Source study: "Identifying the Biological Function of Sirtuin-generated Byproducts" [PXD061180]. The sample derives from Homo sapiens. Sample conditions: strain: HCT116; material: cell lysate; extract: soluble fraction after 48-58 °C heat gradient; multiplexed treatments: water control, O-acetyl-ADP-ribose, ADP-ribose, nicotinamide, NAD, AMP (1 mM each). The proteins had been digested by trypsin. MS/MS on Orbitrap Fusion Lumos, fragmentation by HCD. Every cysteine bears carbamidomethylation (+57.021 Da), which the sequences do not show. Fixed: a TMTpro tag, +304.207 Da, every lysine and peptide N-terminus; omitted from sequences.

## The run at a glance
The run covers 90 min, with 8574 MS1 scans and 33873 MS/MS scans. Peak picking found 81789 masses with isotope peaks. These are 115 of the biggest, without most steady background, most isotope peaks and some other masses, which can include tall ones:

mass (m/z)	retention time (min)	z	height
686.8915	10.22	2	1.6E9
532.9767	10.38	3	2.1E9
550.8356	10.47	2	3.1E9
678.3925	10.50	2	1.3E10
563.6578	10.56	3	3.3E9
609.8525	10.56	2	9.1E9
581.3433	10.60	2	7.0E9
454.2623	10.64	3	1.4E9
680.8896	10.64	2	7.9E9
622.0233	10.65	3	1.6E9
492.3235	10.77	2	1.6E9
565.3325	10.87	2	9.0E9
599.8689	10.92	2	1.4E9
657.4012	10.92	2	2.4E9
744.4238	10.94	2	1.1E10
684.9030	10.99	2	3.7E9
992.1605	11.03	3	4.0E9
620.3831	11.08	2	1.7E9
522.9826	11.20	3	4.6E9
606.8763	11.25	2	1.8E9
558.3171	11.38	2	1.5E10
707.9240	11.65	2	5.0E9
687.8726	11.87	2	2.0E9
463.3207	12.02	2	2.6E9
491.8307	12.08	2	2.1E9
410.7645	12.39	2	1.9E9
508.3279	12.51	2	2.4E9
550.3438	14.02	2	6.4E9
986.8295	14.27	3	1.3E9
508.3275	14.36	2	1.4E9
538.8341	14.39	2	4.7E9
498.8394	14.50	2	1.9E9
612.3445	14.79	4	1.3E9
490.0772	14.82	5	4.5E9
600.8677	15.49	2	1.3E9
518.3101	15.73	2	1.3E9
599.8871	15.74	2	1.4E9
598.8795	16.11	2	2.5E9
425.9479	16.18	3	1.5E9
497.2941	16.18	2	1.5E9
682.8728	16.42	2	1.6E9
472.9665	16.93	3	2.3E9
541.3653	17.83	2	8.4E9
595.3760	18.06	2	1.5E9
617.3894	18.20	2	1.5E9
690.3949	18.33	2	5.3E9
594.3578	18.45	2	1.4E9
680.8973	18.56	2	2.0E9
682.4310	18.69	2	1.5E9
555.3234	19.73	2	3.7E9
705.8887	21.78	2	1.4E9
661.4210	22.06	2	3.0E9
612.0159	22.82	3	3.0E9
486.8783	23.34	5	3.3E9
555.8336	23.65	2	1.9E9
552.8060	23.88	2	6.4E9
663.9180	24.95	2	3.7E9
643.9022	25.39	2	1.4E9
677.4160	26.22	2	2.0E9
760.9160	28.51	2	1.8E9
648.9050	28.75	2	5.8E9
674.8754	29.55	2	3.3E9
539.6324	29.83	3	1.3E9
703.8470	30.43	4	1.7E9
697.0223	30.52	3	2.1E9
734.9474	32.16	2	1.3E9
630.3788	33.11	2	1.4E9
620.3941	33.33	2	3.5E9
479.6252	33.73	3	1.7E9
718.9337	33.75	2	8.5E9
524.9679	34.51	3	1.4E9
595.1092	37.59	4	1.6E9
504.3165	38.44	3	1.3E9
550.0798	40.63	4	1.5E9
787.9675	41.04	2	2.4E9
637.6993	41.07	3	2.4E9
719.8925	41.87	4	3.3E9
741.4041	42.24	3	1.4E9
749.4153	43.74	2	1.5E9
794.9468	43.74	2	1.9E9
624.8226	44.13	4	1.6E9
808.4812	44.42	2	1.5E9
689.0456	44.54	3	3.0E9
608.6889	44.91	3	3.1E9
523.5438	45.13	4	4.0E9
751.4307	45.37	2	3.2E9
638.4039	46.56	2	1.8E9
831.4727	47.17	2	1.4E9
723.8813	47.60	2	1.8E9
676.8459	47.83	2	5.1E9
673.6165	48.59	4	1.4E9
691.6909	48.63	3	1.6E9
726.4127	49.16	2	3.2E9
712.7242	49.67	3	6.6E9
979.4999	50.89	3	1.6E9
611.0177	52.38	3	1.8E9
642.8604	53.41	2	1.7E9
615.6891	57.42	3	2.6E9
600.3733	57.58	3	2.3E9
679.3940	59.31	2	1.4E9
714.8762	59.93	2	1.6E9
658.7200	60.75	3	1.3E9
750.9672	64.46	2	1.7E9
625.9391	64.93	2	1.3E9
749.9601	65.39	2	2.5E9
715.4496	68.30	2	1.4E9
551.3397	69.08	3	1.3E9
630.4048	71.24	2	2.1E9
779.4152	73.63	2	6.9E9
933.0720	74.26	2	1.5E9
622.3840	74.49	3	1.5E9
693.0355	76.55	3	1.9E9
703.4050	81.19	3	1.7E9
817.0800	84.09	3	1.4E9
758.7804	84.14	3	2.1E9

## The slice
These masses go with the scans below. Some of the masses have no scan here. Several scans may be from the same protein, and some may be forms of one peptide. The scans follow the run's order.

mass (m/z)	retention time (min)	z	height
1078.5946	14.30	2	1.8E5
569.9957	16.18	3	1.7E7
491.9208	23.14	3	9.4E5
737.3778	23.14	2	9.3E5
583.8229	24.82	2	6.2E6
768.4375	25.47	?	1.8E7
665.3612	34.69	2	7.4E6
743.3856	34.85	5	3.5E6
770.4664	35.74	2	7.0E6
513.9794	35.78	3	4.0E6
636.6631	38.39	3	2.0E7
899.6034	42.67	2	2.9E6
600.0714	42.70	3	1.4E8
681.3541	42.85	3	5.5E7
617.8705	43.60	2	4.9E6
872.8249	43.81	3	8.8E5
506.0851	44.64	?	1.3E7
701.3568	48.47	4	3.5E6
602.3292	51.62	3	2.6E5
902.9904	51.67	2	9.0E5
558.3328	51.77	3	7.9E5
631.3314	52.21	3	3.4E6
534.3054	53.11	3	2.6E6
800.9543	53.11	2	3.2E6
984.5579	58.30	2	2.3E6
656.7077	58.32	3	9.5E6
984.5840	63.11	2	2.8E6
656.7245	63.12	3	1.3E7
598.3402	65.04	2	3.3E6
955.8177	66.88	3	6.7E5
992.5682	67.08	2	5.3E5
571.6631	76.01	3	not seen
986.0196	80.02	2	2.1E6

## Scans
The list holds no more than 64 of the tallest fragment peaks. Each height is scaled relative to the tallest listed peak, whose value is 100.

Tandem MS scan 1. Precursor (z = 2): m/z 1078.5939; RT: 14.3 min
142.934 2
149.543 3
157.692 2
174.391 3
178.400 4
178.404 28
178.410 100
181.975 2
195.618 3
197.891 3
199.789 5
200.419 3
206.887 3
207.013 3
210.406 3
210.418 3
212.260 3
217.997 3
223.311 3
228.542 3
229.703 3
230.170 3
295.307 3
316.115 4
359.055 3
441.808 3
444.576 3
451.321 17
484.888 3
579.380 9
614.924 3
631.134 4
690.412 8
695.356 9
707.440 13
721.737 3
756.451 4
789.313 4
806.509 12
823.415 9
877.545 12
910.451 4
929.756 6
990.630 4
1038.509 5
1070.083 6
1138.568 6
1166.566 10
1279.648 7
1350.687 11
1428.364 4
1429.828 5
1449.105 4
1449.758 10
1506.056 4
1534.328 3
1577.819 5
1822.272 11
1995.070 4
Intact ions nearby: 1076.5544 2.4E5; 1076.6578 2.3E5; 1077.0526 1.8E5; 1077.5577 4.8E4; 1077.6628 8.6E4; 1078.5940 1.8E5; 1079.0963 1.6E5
Rank 1: STSDQSQQLAVQQK
Probability: 99%
Runners-up: none
Marked peaks: {"451.321": "y1", "579.380": "y2", "690.412": "y3-NH3", "695.356": "b4", "707.440": "y3", "806.509": "y4", "823.415": "b5", "877.545": "y5", "910.451": "b6", "990.630": "y6", "1038.509": "b7", "1070.083": "p-NH3^2+", "1138.568": "a8", "1166.566": "b8", "1279.648": "b9", "1350.687": "b10", "1449.758": "b11", "1577.819": "b12"}

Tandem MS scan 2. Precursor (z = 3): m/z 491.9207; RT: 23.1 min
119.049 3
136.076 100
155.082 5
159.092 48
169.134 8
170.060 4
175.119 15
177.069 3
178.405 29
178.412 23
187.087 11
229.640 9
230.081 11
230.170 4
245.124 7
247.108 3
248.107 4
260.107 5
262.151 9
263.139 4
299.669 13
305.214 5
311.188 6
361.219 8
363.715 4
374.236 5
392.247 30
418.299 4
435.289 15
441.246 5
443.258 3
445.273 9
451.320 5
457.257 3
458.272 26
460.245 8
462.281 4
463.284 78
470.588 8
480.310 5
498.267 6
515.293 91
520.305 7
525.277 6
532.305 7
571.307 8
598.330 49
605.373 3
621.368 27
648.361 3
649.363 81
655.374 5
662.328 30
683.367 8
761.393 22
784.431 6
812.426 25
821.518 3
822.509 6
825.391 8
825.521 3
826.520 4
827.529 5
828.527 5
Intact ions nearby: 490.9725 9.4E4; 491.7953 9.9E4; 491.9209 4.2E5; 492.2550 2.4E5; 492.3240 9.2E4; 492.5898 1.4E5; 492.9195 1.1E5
Rank 1: SAWYM(ox)GPVSR
Probability: 99%
Runners-up: none
Marked peaks: {"136.076": "immonium Y", "155.082": "GP internal", "159.092": "immonium W", "175.119": "y1", "229.640": "y4^2+", "245.124": "y2-NH3", "262.151": "y2", "305.214": "tag ion", "361.219": "y3", "392.247": "b1", "435.289": "a2", "441.246": "y4-NH3", "445.273": "b2-H2O", "458.272": "y4", "463.284": "b2", "470.588": "p-CH4SO^3+", "498.267": "y5-NH3", "515.293": "y5", "598.330": "y6-CH4SO", "621.368": "a3", "649.363": "b3", "662.328": "y6", "761.393": "y7-CH4SO", "784.431": "a4", "812.426": "b4", "825.391": "y7"}

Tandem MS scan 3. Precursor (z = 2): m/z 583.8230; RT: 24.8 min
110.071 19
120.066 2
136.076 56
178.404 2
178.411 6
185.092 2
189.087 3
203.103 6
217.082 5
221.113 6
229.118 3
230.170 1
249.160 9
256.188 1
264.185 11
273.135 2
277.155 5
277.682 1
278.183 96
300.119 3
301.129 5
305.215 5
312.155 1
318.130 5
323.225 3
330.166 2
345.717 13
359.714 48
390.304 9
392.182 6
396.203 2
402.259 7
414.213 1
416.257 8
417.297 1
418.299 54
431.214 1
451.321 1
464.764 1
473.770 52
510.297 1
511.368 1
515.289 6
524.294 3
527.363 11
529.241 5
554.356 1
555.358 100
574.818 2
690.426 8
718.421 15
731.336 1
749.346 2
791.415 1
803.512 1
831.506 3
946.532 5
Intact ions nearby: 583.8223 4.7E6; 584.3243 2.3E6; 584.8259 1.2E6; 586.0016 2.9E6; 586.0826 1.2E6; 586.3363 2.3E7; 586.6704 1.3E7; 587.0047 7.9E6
Rank 1: IHYLDTT
Probability: 98%
Runners-up: none
Marked peaks: {"110.071": "immonium H", "120.066": "y1", "136.076": "immonium Y", "189.087": "DT-CO internal", "203.103": "y2-H2O", "217.082": "DT internal", "221.113": "y2", "229.118": "LD internal", "249.160": "YL-CO internal", "273.135": "HY-CO internal", "277.155": "YL internal", "301.129": "HY internal", "305.215": "tag ion", "312.155": "LDT-H2O internal", "318.130": "y3-H2O", "330.166": "LDT internal", "390.304": "a1", "392.182": "YLD internal", "414.213": "HYL internal", "416.257": "b4^2+", "418.299": "b1", "431.214": "y4-H2O", "464.764": "b5-H2O^2+", "473.770": "b5^2+", "515.289": "b6-H2O^2+", "524.294": "b6^2+", "527.363": "a2", "529.241": "HYLD internal", "555.358": "b2", "574.818": "p-H2O^2+", "690.426": "a3", "718.421": "b3", "731.336": "y6-H2O", "749.346": "y6", "803.512": "a4", "831.506": "b4", "946.532": "b5"}

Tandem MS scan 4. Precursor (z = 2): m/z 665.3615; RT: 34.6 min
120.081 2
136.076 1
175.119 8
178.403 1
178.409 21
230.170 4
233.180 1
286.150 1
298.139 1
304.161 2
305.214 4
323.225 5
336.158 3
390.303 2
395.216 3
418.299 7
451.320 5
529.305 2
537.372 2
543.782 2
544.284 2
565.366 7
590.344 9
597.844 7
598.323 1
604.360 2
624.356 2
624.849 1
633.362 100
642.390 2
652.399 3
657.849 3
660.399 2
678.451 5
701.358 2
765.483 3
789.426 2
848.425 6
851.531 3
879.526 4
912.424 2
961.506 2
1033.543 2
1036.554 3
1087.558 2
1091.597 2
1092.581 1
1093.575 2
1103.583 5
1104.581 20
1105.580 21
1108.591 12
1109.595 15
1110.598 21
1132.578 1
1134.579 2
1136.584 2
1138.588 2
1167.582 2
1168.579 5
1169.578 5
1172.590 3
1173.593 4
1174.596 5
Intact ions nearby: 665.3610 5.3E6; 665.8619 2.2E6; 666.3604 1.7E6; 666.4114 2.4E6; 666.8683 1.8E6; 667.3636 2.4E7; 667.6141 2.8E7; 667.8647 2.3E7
Rank 1: LFLSNM(ox)ER
Probability: 90%
Runners-up: none
Marked peaks: {"120.081": "immonium F", "175.119": "y1", "286.150": "y2-H2O", "304.161": "y2", "305.214": "tag ion", "390.303": "a1", "418.299": "b1", "537.372": "a2", "565.366": "b2", "633.362": "p-CH4SO^2+", "678.451": "b3", "701.358": "y6-CH4SO", "765.483": "b4", "848.425": "y7-CH4SO", "851.531": "a5", "879.526": "b5", "912.424": "y7"}

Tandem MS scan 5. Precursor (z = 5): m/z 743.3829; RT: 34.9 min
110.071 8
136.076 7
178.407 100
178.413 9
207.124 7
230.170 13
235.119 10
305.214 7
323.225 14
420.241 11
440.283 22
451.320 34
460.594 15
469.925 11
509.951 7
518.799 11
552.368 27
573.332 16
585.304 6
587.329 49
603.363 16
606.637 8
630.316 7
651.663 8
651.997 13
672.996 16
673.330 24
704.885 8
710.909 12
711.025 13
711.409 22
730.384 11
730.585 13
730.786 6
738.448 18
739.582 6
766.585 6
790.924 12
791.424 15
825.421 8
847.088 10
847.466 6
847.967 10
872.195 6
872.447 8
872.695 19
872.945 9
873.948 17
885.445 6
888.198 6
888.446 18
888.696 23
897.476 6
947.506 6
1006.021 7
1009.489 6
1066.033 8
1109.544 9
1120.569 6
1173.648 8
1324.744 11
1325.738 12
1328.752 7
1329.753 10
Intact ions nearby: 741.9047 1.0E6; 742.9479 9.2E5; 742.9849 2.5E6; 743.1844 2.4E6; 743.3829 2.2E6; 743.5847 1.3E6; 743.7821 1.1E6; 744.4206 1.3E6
Rank 1: unknown

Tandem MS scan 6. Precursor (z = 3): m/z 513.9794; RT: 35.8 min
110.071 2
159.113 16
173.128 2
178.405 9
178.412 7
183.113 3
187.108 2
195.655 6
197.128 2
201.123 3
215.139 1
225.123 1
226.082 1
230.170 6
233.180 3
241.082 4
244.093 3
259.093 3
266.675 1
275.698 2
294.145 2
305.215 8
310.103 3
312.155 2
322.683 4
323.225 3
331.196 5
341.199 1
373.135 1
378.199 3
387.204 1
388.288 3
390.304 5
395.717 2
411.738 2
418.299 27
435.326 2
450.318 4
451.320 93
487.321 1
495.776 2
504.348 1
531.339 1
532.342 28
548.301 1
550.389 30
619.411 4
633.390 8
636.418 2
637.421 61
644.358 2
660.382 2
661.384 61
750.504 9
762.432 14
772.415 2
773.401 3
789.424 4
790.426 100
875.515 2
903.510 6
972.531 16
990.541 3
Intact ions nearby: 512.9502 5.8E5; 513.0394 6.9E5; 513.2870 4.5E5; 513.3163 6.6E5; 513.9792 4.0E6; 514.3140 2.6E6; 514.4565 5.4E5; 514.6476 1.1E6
Rank 1: INEEISVK
Probability: 99%
Runners-up: none
Marked peaks: {"159.113": "SV-CO internal", "173.128": "IS-CO internal", "183.113": "IS-H2O internal", "187.108": "SV internal", "201.123": "IS internal", "226.082": "NE-H2O internal", "241.082": "EE-H2O internal", "244.093": "NE internal", "259.093": "EE internal", "275.698": "y2^2+", "305.215": "tag ion", "373.135": "NEE internal", "390.304": "a1", "418.299": "b1", "451.320": "y1", "504.348": "a2", "532.342": "b2", "550.389": "y2", "619.411": "y3-H2O", "633.390": "a3", "637.421": "y3", "644.358": "b3-NH3", "661.384": "b3", "750.504": "y4", "762.432": "a4", "772.415": "b4-H2O", "773.401": "b4-NH3", "790.426": "b4", "875.515": "a5", "903.510": "b5", "972.531": "b6-H2O", "990.541": "b6"}

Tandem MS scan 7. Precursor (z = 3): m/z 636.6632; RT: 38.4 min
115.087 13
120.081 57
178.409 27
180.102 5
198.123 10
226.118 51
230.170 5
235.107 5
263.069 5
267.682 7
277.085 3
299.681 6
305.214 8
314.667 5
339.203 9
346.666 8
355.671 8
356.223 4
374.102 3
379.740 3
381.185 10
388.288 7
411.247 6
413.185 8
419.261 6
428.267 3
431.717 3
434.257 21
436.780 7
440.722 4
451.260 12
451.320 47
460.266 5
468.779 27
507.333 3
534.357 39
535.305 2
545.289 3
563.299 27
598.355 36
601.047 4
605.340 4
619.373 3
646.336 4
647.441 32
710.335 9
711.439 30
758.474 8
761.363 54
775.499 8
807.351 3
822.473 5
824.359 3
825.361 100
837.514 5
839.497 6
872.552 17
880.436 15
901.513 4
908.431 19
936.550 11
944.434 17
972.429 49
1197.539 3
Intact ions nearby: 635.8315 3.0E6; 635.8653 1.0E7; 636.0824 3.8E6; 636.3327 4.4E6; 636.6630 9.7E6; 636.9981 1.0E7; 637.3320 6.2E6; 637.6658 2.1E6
Rank 1: EEM(ox)DFPQLM(ox)K
Probability: 99%
Runners-up: none
Marked peaks: {"120.081": "immonium F", "198.123": "PQ-CO internal", "226.118": "PQ internal", "263.069": "M(ox)D internal", "267.682": "y2-CH4SO^2+", "277.085": "EM(ox) internal", "299.681": "y2^2+", "305.214": "tag ion", "339.203": "PQL internal", "356.223": "y3^2+", "434.257": "b1", "436.780": "y5-CH4SO^2+", "451.320": "y1", "460.266": "y5-NH3^2+", "468.779": "y5^2+", "534.357": "y2-CH4SO", "535.305": "a2", "545.289": "b2-H2O", "563.299": "b2", "598.355": "y2", "646.336": "b3-CH4SO", "647.441": "y3-CH4SO", "710.335": "b3", "711.439": "y3", "761.363": "b4-CH4SO", "775.499": "y4-CH4SO", "807.351": "b4-H2O", "822.473": "y4-NH3", "825.361": "b4", "839.497": "y4", "872.552": "y5-CH4SO", "908.431": "b5-CH4SO", "936.550": "y5", "944.434": "a5", "972.429": "b5", "1197.539": "b7"}

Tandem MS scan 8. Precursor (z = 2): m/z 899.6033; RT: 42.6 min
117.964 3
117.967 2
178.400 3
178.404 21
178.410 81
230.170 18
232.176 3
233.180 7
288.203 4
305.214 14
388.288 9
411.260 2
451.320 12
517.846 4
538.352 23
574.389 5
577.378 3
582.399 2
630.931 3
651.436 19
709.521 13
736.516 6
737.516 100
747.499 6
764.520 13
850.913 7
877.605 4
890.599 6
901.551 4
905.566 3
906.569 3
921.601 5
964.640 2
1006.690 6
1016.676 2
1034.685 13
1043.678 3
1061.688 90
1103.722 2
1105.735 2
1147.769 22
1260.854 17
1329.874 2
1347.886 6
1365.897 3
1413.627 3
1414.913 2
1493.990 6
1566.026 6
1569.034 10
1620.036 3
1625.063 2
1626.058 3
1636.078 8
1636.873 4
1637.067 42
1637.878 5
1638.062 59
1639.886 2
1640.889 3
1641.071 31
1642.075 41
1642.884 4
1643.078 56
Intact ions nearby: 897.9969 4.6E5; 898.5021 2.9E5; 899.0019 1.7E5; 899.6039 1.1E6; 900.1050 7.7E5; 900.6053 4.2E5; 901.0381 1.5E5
Rank 1: KPSIILSK
Probability: 99%
Runners-up: none
Marked peaks: {"305.214": "tag ion", "411.260": "PSII internal", "451.320": "y1", "517.846": "b4^2+", "538.352": "y2", "574.389": "b5^2+", "630.931": "b6^2+", "651.436": "y3", "709.521": "a1", "737.516": "b1", "747.499": "y4-NH3", "764.520": "y4", "877.605": "y5", "890.599": "p-H2O^2+", "921.601": "b3", "964.640": "y6", "1006.690": "a4", "1016.676": "b4-H2O", "1034.685": "b4", "1043.678": "y7-H2O", "1061.688": "y7", "1147.769": "b5", "1260.854": "b6", "1329.874": "b7-H2O", "1347.886": "b7"}

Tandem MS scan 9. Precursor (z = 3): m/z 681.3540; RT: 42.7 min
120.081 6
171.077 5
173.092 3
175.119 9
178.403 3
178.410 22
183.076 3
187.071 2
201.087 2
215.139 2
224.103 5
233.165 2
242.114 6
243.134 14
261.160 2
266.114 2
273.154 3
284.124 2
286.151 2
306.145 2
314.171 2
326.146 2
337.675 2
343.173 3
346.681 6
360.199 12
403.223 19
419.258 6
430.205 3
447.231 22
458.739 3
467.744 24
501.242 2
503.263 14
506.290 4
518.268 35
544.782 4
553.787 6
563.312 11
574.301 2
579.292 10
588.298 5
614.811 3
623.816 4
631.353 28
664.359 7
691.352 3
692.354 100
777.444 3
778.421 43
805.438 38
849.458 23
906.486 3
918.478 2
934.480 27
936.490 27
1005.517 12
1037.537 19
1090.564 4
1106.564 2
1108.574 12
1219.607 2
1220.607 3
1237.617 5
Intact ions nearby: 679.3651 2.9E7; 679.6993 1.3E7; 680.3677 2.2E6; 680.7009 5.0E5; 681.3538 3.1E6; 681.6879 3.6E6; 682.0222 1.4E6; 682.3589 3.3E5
Rank 1: NSGELEATSAFLASGQR
Probability: 99%
Runners-up: none
Marked peaks: {"120.081": "immonium F", "173.092": "AT internal", "175.119": "y1", "183.076": "EA-H2O internal", "187.071": "GE internal", "201.087": "EA internal", "215.139": "EL-CO internal", "233.165": "FL-CO internal", "243.134": "EL internal", "261.160": "FL internal", "286.151": "y2-NH3", "306.145": "SAF internal", "314.171": "LEA internal", "343.173": "y3-NH3", "360.199": "y3", "419.258": "b1", "430.205": "y4-NH3", "447.231": "y4", "501.242": "y5-NH3", "506.290": "b2", "518.268": "y5", "563.312": "b3", "631.353": "y6", "664.359": "a4", "692.354": "b4", "777.444": "a5", "778.421": "y7", "805.438": "b5", "849.458": "y8", "906.486": "a6", "918.478": "y9-H2O", "934.480": "b6", "936.490": "y9", "1005.517": "b7", "1037.537": "y10", "1090.564": "y11-H2O", "1106.564": "b8", "1108.574": "y11", "1219.607": "y12-H2O", "1220.607": "y12-H2O isotope", "1237.617": "y12"}

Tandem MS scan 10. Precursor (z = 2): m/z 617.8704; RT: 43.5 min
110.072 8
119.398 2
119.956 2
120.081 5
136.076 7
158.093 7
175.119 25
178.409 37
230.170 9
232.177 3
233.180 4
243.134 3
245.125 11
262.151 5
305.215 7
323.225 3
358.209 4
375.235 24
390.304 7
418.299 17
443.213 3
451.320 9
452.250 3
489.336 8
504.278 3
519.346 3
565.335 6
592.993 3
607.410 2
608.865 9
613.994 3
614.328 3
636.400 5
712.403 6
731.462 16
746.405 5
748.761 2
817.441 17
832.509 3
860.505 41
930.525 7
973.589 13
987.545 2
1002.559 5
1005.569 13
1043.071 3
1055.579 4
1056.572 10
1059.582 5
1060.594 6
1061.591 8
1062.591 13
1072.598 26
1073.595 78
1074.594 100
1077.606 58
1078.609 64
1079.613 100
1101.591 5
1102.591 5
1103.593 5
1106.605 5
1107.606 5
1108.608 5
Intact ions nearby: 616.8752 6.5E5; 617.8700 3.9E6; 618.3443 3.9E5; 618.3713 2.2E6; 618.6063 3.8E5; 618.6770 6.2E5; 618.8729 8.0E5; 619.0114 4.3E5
Rank 1: LAELELSR
Probability: 99%
Runners-up: none
Marked peaks: {"158.093": "y1-NH3", "175.119": "y1", "245.125": "y2-NH3", "262.151": "y2", "305.215": "tag ion", "358.209": "y3-NH3", "375.235": "y3", "390.304": "a1", "418.299": "b1", "443.213": "AELE internal", "489.336": "b2", "504.278": "y4", "608.865": "p-H2O^2+", "731.462": "b4", "746.405": "y6", "817.441": "y7", "832.509": "a5", "860.505": "b5", "973.589": "b6"}

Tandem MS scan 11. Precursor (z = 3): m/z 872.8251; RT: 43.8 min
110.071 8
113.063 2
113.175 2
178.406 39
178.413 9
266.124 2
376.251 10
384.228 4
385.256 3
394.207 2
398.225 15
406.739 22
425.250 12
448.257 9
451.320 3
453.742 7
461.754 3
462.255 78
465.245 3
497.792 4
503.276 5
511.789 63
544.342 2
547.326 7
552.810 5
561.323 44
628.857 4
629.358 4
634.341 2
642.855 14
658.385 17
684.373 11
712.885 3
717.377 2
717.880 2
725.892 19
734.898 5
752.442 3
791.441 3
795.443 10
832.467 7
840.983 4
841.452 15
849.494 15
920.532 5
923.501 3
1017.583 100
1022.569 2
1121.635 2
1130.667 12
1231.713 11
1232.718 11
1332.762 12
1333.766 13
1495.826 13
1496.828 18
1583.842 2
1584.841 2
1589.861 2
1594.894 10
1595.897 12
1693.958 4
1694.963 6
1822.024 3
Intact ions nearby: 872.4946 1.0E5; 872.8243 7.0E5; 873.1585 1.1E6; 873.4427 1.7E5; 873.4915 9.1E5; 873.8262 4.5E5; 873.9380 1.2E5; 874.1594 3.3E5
Rank 1: APANHQVVYTTLPAPPAQAPLR
Probability: 99%
Runners-up: none
Marked peaks: {"110.071": "immonium H", "266.124": "HQ internal", "376.251": "b1", "385.256": "y3", "394.207": "PPAQ internal", "398.225": "b5^2+", "425.250": "y8^2+", "453.742": "b6-NH3^2+", "462.255": "b6^2+", "465.245": "PPAQA internal", "503.276": "b7-NH3^2+", "511.789": "b7^2+", "544.342": "b3", "552.810": "b8-NH3^2+", "561.323": "b8^2+", "634.341": "b9-NH3^2+", "642.855": "b9^2+", "658.385": "b4", "684.373": "b10-H2O^2+", "734.898": "b11-H2O^2+", "752.442": "y7", "791.441": "b12-H2O^2+", "795.443": "b5", "832.467": "y8-NH3", "849.494": "y8", "920.532": "y9", "923.501": "b6", "1017.583": "y10", "1022.569": "b7", "1121.635": "b8", "1130.667": "y11", "1231.713": "y12", "1232.718": "y12 isotope", "1332.762": "y13", "1333.766": "y13 isotope", "1495.826": "y14", "1496.828": "y14 isotope", "1594.894": "y15", "1595.897": "y15 isotope", "1693.958": "y16", "1694.963": "y16 isotope", "1822.024": "y17"}

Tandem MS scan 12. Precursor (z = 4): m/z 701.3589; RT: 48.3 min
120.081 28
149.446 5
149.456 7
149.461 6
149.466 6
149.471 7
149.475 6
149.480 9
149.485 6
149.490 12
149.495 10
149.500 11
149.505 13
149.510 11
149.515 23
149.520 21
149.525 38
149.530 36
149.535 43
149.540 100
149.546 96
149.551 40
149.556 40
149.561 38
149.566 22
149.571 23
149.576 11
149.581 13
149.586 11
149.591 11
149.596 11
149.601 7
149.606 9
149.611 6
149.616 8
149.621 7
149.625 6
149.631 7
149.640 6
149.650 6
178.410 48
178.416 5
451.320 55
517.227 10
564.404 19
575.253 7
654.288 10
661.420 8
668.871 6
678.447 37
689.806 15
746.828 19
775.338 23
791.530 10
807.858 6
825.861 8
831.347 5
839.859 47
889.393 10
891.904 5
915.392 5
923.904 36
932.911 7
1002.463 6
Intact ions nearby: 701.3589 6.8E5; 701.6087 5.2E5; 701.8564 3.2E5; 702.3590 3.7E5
Rank 1: CEHDGVM(ox)TGANGEVSFINIK
Probability: 99%
Runners-up: none
Marked peaks: {"120.081": "immonium F", "451.320": "y1", "564.404": "y2", "575.253": "b7^2+", "654.288": "b9^2+", "661.420": "y3-NH3", "678.447": "y3", "689.806": "b10^2+", "746.828": "b11^2+", "775.338": "b12^2+", "791.530": "y4", "831.347": "b13-NH3^2+", "839.859": "b13^2+", "889.393": "b14^2+", "923.904": "b15-H2O^2+", "932.911": "b15^2+", "1002.463": "b6"}

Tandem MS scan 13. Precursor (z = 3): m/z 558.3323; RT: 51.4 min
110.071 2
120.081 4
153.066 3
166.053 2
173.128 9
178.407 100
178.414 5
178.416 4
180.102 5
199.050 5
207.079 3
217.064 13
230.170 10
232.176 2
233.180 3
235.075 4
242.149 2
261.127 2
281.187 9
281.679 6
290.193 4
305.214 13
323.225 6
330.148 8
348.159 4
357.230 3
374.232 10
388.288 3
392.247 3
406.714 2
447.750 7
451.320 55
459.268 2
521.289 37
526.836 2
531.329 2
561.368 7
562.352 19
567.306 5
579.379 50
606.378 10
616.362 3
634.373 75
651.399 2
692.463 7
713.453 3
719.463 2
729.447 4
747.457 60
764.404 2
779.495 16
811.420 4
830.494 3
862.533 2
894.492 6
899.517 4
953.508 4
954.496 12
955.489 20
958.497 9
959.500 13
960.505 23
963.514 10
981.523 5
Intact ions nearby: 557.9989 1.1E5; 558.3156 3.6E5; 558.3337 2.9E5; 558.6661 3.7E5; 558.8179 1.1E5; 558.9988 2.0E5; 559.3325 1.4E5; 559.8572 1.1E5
Rank 1: SEILM(ox)SLQK
Probability: 99%
Runners-up: none
Marked peaks: {"207.079": "M(ox)S-CO internal", "217.064": "M(ox)S-H2O internal", "235.075": "M(ox)S internal", "242.149": "LQ internal", "261.127": "LM(ox) internal", "281.679": "y2-NH3^2+", "290.193": "y2^2+", "305.214": "tag ion", "330.148": "LM(ox)S-H2O internal", "348.159": "LM(ox)S internal", "392.247": "b1", "451.320": "y1", "521.289": "b2", "561.368": "y2-H2O", "562.352": "y2-NH3", "579.379": "y2", "606.378": "a3", "616.362": "b3-H2O", "634.373": "b3", "692.463": "y3", "719.463": "a4", "729.447": "b4-H2O", "747.457": "b4", "779.495": "y4", "830.494": "b5-CH4SO", "862.533": "y5-CH4SO", "894.492": "b5", "963.514": "b6-H2O", "981.523": "b6"}

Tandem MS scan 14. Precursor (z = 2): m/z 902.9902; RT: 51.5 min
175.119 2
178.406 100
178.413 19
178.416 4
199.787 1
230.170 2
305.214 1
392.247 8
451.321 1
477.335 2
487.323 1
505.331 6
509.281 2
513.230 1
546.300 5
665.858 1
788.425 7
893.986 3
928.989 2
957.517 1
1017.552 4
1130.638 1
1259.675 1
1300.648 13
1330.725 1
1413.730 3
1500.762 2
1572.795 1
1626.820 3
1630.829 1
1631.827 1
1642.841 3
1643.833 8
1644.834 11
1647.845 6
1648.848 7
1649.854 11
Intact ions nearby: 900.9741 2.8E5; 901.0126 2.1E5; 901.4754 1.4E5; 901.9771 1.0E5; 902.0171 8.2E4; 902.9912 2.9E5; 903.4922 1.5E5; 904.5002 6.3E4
Rank 1: SLPSVNDIEASVNR
Probability: 99%
Runners-up: none
Marked peaks: {"175.119": "y1", "305.214": "tag ion", "392.247": "b1", "477.335": "a2", "487.323": "b2-H2O", "505.331": "b2", "513.230": "PSVND internal", "546.300": "y5", "788.425": "y7", "893.986": "p-H2O^2+", "1017.552": "b7", "1130.638": "b8", "1259.675": "b9", "1300.648": "y12", "1330.725": "b10", "1413.730": "y13"}

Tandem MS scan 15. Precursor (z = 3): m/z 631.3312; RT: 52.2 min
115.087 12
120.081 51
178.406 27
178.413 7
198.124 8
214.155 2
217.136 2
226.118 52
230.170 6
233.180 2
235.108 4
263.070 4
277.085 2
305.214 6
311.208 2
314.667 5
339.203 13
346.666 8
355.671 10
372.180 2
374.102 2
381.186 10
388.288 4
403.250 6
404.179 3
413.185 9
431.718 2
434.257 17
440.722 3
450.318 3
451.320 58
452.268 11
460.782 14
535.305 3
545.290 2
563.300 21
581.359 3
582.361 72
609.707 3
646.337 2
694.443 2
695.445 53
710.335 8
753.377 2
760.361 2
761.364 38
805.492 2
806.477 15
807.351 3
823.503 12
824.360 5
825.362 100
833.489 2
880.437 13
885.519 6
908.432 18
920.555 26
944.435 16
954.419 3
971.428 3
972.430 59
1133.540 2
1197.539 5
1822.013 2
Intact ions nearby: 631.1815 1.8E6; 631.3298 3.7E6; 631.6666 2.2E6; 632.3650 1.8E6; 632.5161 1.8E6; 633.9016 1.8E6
Compared with scan 7, this peptide measures about 16.00 Da lighter. The peaks in common include that scan's b1, b2, b3, b4, b5, b7 and y1. Shifted by that mass, divided by the ion's charge: that scan's y2 to 582.361, y3 to 695.445, y4 to 823.503, y5 to 920.555, y5^2+ to 460.782.
Rank 1: EEM(ox)DFPQLMK
Probability: 99%
Runners-up: none
Marked peaks: {"120.081": "immonium F", "198.124": "PQ-CO internal", "226.118": "PQ internal", "263.070": "M(ox)D internal", "277.085": "EM(ox) internal", "305.214": "tag ion", "339.203": "PQL internal", "434.257": "b1", "451.320": "y1", "452.268": "y5-NH3^2+", "460.782": "y5^2+", "535.305": "a2", "545.290": "b2-H2O", "563.300": "b2", "582.361": "y2", "646.337": "b3-CH4SO", "695.445": "y3", "710.335": "b3", "761.364": "b4-CH4SO", "805.492": "y4-H2O", "806.477": "y4-NH3", "807.351": "b4-H2O", "823.503": "y4", "825.362": "b4", "908.432": "b5-CH4SO", "920.555": "y5", "944.435": "a5", "954.419": "b5-H2O", "972.430": "b5", "1133.540": "b7-CH4SO", "1197.539": "b7"}

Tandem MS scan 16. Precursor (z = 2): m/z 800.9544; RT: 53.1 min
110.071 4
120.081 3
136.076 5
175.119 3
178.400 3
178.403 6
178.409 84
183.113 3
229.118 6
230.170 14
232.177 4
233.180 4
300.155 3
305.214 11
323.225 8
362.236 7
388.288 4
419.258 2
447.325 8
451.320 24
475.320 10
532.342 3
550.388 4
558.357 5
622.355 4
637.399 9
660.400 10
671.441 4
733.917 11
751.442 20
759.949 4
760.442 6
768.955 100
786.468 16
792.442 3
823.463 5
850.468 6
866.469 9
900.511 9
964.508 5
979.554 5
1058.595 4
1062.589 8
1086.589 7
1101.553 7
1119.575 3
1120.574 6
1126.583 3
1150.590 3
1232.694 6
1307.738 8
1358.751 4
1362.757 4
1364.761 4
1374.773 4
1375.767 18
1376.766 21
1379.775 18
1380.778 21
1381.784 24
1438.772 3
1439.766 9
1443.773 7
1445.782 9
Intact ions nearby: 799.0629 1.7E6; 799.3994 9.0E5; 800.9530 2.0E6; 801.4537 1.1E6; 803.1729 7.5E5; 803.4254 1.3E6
Rank 1: GLM(ox)LDNWK
Probability: 99%
Runners-up: none
Marked peaks: {"305.214": "tag ion", "362.236": "b1", "447.325": "a2", "451.320": "y1", "475.320": "b2", "558.357": "b3-CH4SO", "622.355": "b3", "637.399": "y2", "671.441": "b4-CH4SO", "751.442": "y3", "768.955": "p-CH4SO^2+", "786.468": "b5-CH4SO", "792.442": "p-NH3^2+", "850.468": "b5", "866.469": "y4", "900.511": "b6-CH4SO", "964.508": "b6", "979.554": "y5", "1062.589": "y6-CH4SO", "1086.589": "b7-CH4SO", "1126.583": "y6", "1150.590": "b7"}

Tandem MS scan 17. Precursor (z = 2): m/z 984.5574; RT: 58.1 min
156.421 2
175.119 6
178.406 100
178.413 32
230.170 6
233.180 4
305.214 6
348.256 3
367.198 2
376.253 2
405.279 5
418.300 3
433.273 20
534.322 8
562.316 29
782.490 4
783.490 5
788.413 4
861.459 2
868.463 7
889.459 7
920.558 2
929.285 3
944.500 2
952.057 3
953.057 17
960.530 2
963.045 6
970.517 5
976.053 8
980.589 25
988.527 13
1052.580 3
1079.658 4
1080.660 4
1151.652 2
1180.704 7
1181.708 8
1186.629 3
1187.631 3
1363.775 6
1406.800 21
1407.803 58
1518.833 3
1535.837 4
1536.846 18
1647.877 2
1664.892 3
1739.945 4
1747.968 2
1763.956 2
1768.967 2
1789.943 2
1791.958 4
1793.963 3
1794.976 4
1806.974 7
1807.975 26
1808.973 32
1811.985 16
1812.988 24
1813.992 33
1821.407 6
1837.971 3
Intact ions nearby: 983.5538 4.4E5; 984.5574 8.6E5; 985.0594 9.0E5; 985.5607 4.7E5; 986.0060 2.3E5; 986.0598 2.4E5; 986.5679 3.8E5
Rank 1: QEPETVPTPALLNVR
Probability: 99%
Runners-up: none
Marked peaks: {"175.119": "y1", "305.214": "tag ion", "367.198": "PTPA internal", "405.279": "a1", "433.273": "b1", "534.322": "a2", "562.316": "b2", "782.490": "y7", "788.413": "b4", "861.459": "a5", "889.459": "b5", "960.530": "a6", "970.517": "b6-H2O", "976.053": "p-NH3^2+", "980.589": "y9", "988.527": "b6", "1079.658": "y10", "1080.660": "y10 isotope", "1180.704": "y11", "1181.708": "y11 isotope", "1186.629": "b8", "1187.631": "b8 isotope", "1406.800": "y13", "1535.837": "y14"}

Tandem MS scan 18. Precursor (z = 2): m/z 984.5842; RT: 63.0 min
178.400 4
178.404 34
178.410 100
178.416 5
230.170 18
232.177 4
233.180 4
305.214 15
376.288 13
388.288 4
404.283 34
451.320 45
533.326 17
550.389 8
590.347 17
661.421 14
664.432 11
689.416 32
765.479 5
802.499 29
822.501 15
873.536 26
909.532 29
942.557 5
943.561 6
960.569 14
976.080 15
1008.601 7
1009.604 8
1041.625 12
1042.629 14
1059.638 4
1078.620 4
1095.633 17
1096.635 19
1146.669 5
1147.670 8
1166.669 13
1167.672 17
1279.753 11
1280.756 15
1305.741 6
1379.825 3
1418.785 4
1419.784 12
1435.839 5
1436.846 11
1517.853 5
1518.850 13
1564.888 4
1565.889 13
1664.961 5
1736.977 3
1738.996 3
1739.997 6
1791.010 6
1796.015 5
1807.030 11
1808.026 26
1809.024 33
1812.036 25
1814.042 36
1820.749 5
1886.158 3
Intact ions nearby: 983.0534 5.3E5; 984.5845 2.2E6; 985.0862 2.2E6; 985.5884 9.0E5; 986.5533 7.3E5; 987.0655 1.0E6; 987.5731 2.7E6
Rank 1: VEGVLASVSGTNVK
Probability: 99%
Runners-up: none
Marked peaks: {"305.214": "tag ion", "376.288": "a1", "404.283": "b1", "451.320": "y1", "533.326": "b2", "550.389": "y2", "590.347": "b3", "661.421": "a4", "664.432": "y3", "689.416": "b4", "765.479": "y4", "802.499": "b5", "822.501": "y5", "873.536": "b6", "909.532": "y6", "942.557": "b7-H2O", "960.569": "b7", "976.080": "p-NH3^2+", "1008.601": "y7", "1009.604": "y7 isotope", "1041.625": "b8-H2O", "1042.629": "b8-H2O isotope", "1059.638": "b8", "1095.633": "y8", "1096.635": "y8 isotope", "1146.669": "b9", "1147.670": "b9 isotope", "1166.669": "y9", "1167.672": "y9 isotope", "1279.753": "y10", "1280.756": "y10 isotope", "1418.785": "b12", "1435.839": "y12", "1517.853": "b13", "1564.888": "y13"}

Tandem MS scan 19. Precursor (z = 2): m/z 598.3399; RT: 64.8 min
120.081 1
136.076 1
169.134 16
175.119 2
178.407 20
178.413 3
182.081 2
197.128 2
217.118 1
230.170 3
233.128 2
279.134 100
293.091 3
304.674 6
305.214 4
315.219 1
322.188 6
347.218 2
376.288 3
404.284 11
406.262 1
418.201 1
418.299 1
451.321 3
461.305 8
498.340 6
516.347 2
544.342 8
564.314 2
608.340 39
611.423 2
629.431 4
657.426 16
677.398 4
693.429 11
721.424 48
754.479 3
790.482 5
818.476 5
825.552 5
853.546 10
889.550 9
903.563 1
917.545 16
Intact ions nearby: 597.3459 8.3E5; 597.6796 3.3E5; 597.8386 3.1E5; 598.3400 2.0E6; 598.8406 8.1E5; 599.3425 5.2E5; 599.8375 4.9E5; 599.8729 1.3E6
Rank 1: VGM(ox)IPVPY
Probability: 99%
Runners-up: none
Marked peaks: {"136.076": "immonium Y", "169.134": "PV-CO internal", "182.081": "y1", "197.128": "PV internal", "279.134": "y2", "305.214": "tag ion", "376.288": "a1", "404.284": "b1", "461.305": "b2", "544.342": "b3-CH4SO", "608.340": "b3", "657.426": "b4-CH4SO", "693.429": "a4", "721.424": "b4", "754.479": "b5-CH4SO", "790.482": "a5", "818.476": "b5", "853.546": "b6-CH4SO", "889.550": "a6", "917.545": "b6"}

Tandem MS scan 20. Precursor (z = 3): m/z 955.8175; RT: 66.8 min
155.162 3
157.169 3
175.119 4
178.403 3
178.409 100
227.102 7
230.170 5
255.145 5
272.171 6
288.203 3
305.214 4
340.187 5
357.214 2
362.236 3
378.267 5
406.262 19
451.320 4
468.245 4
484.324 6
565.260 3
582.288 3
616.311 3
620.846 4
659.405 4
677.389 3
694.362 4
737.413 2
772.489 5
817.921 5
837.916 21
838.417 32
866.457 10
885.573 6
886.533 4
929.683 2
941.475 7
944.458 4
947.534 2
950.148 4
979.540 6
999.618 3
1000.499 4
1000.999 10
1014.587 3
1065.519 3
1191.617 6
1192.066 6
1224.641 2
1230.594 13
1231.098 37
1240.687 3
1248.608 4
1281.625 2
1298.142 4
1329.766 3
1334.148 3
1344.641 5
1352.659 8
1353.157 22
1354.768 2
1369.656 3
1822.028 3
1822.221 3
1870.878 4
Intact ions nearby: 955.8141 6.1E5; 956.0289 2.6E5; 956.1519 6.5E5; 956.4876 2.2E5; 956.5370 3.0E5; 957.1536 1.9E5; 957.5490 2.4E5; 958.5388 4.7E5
Rank 1: TPSFELPDASERPPTYCELVPR
Probability: 90%
Runners-up: none
Marked peaks: {"175.119": "y1", "255.145": "y2-NH3", "272.171": "y2", "305.214": "tag ion", "340.187": "ELP internal", "378.267": "a1", "406.262": "b1", "484.324": "y4", "616.311": "y10^2+", "694.362": "y11^2+", "737.413": "b4", "817.921": "b12^2+", "837.916": "y14^2+", "838.417": "y14^2+ isotope", "866.457": "b5", "950.148": "p-NH3^3+", "979.540": "b6", "1000.499": "y17^2+", "1191.617": "b8", "1230.594": "y21^2+", "1231.098": "y21^2+ isotope"}

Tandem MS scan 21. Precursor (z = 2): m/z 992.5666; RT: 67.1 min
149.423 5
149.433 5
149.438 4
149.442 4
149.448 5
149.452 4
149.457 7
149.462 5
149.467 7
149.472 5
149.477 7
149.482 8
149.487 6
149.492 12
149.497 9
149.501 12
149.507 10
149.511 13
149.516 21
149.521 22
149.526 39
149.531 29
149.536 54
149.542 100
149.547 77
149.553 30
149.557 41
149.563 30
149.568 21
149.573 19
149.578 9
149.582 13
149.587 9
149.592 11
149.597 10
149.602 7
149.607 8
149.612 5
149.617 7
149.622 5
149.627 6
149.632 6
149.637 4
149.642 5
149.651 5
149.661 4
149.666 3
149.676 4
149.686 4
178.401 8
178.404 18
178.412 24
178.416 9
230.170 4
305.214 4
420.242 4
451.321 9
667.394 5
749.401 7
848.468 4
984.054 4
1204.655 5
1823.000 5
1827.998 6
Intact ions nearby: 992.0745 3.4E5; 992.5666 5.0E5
Rank 1: DTIDVLNQISEK picked at isotope +1
Probability: 30%
Runners-up: none
Marked peaks: {"305.214": "tag ion", "420.242": "b1", "451.321": "y1", "667.394": "y3", "749.401": "b4", "848.468": "b5"}

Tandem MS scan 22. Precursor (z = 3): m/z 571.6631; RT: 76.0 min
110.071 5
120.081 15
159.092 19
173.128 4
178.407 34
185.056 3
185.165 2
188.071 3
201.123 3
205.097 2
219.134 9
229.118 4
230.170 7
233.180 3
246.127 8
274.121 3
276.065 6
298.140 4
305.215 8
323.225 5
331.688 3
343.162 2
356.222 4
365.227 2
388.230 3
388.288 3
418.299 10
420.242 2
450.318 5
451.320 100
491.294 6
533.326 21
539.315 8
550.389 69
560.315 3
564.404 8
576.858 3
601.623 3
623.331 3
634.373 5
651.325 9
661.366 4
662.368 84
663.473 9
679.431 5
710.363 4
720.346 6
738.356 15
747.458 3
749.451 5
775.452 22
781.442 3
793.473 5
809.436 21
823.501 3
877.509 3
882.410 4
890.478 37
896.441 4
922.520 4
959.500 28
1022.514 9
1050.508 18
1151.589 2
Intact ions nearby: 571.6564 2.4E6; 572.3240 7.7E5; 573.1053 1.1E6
Rank 1: LDELDCLVK
Probability: 99%
Runners-up: none
Marked peaks: {"201.123": "LD-CO internal", "229.118": "LD internal", "246.127": "CL-CO internal", "274.121": "CL internal", "276.065": "DC internal", "305.215": "tag ion", "418.299": "b1", "451.320": "y1", "533.326": "b2", "550.389": "y2", "634.373": "a3", "662.368": "b3", "663.473": "y3", "747.458": "a4", "775.452": "b4", "823.501": "y4", "890.478": "b5", "1022.514": "a6", "1050.508": "b6"}

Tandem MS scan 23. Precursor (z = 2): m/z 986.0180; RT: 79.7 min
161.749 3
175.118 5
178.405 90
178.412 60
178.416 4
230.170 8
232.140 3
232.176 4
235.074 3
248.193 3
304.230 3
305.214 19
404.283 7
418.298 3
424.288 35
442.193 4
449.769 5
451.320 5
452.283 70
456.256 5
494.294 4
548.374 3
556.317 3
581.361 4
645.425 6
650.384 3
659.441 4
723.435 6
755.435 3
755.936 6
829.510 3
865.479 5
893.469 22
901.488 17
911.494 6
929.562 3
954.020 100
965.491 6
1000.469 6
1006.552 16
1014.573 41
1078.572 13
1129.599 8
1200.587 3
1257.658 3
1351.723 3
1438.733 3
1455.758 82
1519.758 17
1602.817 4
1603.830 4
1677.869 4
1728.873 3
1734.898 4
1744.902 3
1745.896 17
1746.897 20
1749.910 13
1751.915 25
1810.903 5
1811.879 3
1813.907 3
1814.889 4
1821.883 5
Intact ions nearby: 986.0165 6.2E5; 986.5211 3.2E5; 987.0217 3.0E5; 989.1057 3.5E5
Rank 1: FPTQDLPTFIQM(ox)GR
Probability: 65%
Runners-up: none
Marked peaks: {"175.118": "y1", "232.140": "y2", "305.214": "tag ion", "424.288": "a1", "442.193": "PTQD internal", "452.283": "b1", "556.317": "y5-CH4SO", "650.384": "b3", "865.479": "a5", "893.469": "b5", "901.488": "y8-CH4SO", "954.020": "p-CH4SO^2+", "965.491": "y8", "1006.552": "b6", "1014.573": "y9-CH4SO", "1078.572": "y9", "1129.599": "y10-CH4SO", "1257.658": "y11-CH4SO", "1351.723": "b9", "1455.758": "y13-CH4SO", "1519.758": "y13"}

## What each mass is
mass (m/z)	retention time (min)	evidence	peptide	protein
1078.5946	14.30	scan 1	STSDQSQQLAVQQK	SBNO1
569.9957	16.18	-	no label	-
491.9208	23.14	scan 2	SAWYM(ox)GPVSR	CRKL
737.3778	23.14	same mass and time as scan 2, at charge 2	SAWYM(ox)GPVSR	CRKL
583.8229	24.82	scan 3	IHYLDTT	CRKL (or a close relative)
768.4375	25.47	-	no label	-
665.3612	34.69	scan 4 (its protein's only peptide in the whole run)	LFLSNM(ox)ER	IMPA2 (rests on one peptide)
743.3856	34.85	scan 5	no label	-
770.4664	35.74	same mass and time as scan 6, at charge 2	INEEISVK	HNRNPUL1
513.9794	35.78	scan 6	INEEISVK	HNRNPUL1
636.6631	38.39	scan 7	EEM(ox)DFPQLM(ox)K	EIF3D
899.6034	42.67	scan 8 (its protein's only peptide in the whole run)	KPSIILSK	DCP1A (rests on one peptide)
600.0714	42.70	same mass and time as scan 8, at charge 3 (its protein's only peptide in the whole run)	KPSIILSK	DCP1A (rests on one peptide)
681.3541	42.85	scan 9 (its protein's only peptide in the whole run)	NSGELEATSAFLASGQR	TERF2IP (rests on one peptide)
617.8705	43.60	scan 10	LAELELSR	CEP350
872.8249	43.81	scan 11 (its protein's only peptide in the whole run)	APANHQVVYTTLPAPPAQAPLR	ATF7IP (rests on one peptide)
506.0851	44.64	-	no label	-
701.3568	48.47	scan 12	CEHDGVM(ox)TGANGEVSFINIK	EIF3D
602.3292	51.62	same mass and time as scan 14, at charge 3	SLPSVNDIEASVNR	CEP350
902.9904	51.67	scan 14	SLPSVNDIEASVNR	CEP350
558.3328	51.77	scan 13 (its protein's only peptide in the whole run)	SEILM(ox)SLQK	HEATR5B (rests on one peptide)
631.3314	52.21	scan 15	EEM(ox)DFPQLMK	EIF3D
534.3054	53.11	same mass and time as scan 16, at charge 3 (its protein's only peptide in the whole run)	GLM(ox)LDNWK	BIRC2 (or a close relative) (rests on one peptide)
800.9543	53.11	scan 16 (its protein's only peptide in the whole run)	GLM(ox)LDNWK	BIRC2 (or a close relative) (rests on one peptide)
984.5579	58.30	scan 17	QEPETVPTPALLNVR	SBNO1
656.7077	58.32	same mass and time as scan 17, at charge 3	QEPETVPTPALLNVR	SBNO1
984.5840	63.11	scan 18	VEGVLASVSGTNVK	SBNO1
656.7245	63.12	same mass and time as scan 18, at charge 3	VEGVLASVSGTNVK	SBNO1
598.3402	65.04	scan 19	VGM(ox)IPVPY	CRKL
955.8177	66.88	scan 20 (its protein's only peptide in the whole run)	TPSFELPDASERPPTYCELVPR	SH2D3A (rests on one peptide)
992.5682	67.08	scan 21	DTIDVLNQISEK picked at isotope +1 (only a guess)	CEP350, if the peptide is right
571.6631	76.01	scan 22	LDELDCLVK	PANK3
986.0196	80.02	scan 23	FPTQDLPTFIQM(ox)GR (uncertain)	PANK3, if the peptide is right

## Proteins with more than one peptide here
- Scans 1, 17 and 18: 3 peptides of Protein strawberry notch homolog 1 (SBNO1, A3KN83). These scans cover residues 65-79, 1318-1331 and 1363-1376 of its 1393 residues.
- Scans 2, 3 and 19: 3 peptides of Crk-like protein (CRKL, P46109). These scans cover residues 12-21, 90-96 and 170-177 of its 303 residues. 1 of the peptides could also come from a close relative.
- Scans 7, 12 and 15: 2 peptides of Eukaryotic translation initiation factor 3 subunit D (EIF3D, O15371). These scans cover residues 172-181 and 375-394 of its 548 residues.
- Scans 10 and 14: 2 peptides of Centrosome-associated protein 350 (CEP350, Q5VT06). These scans cover residues 2616-2629 and 2854-2861 of its 3117 residues. Scan 21 may belong here too.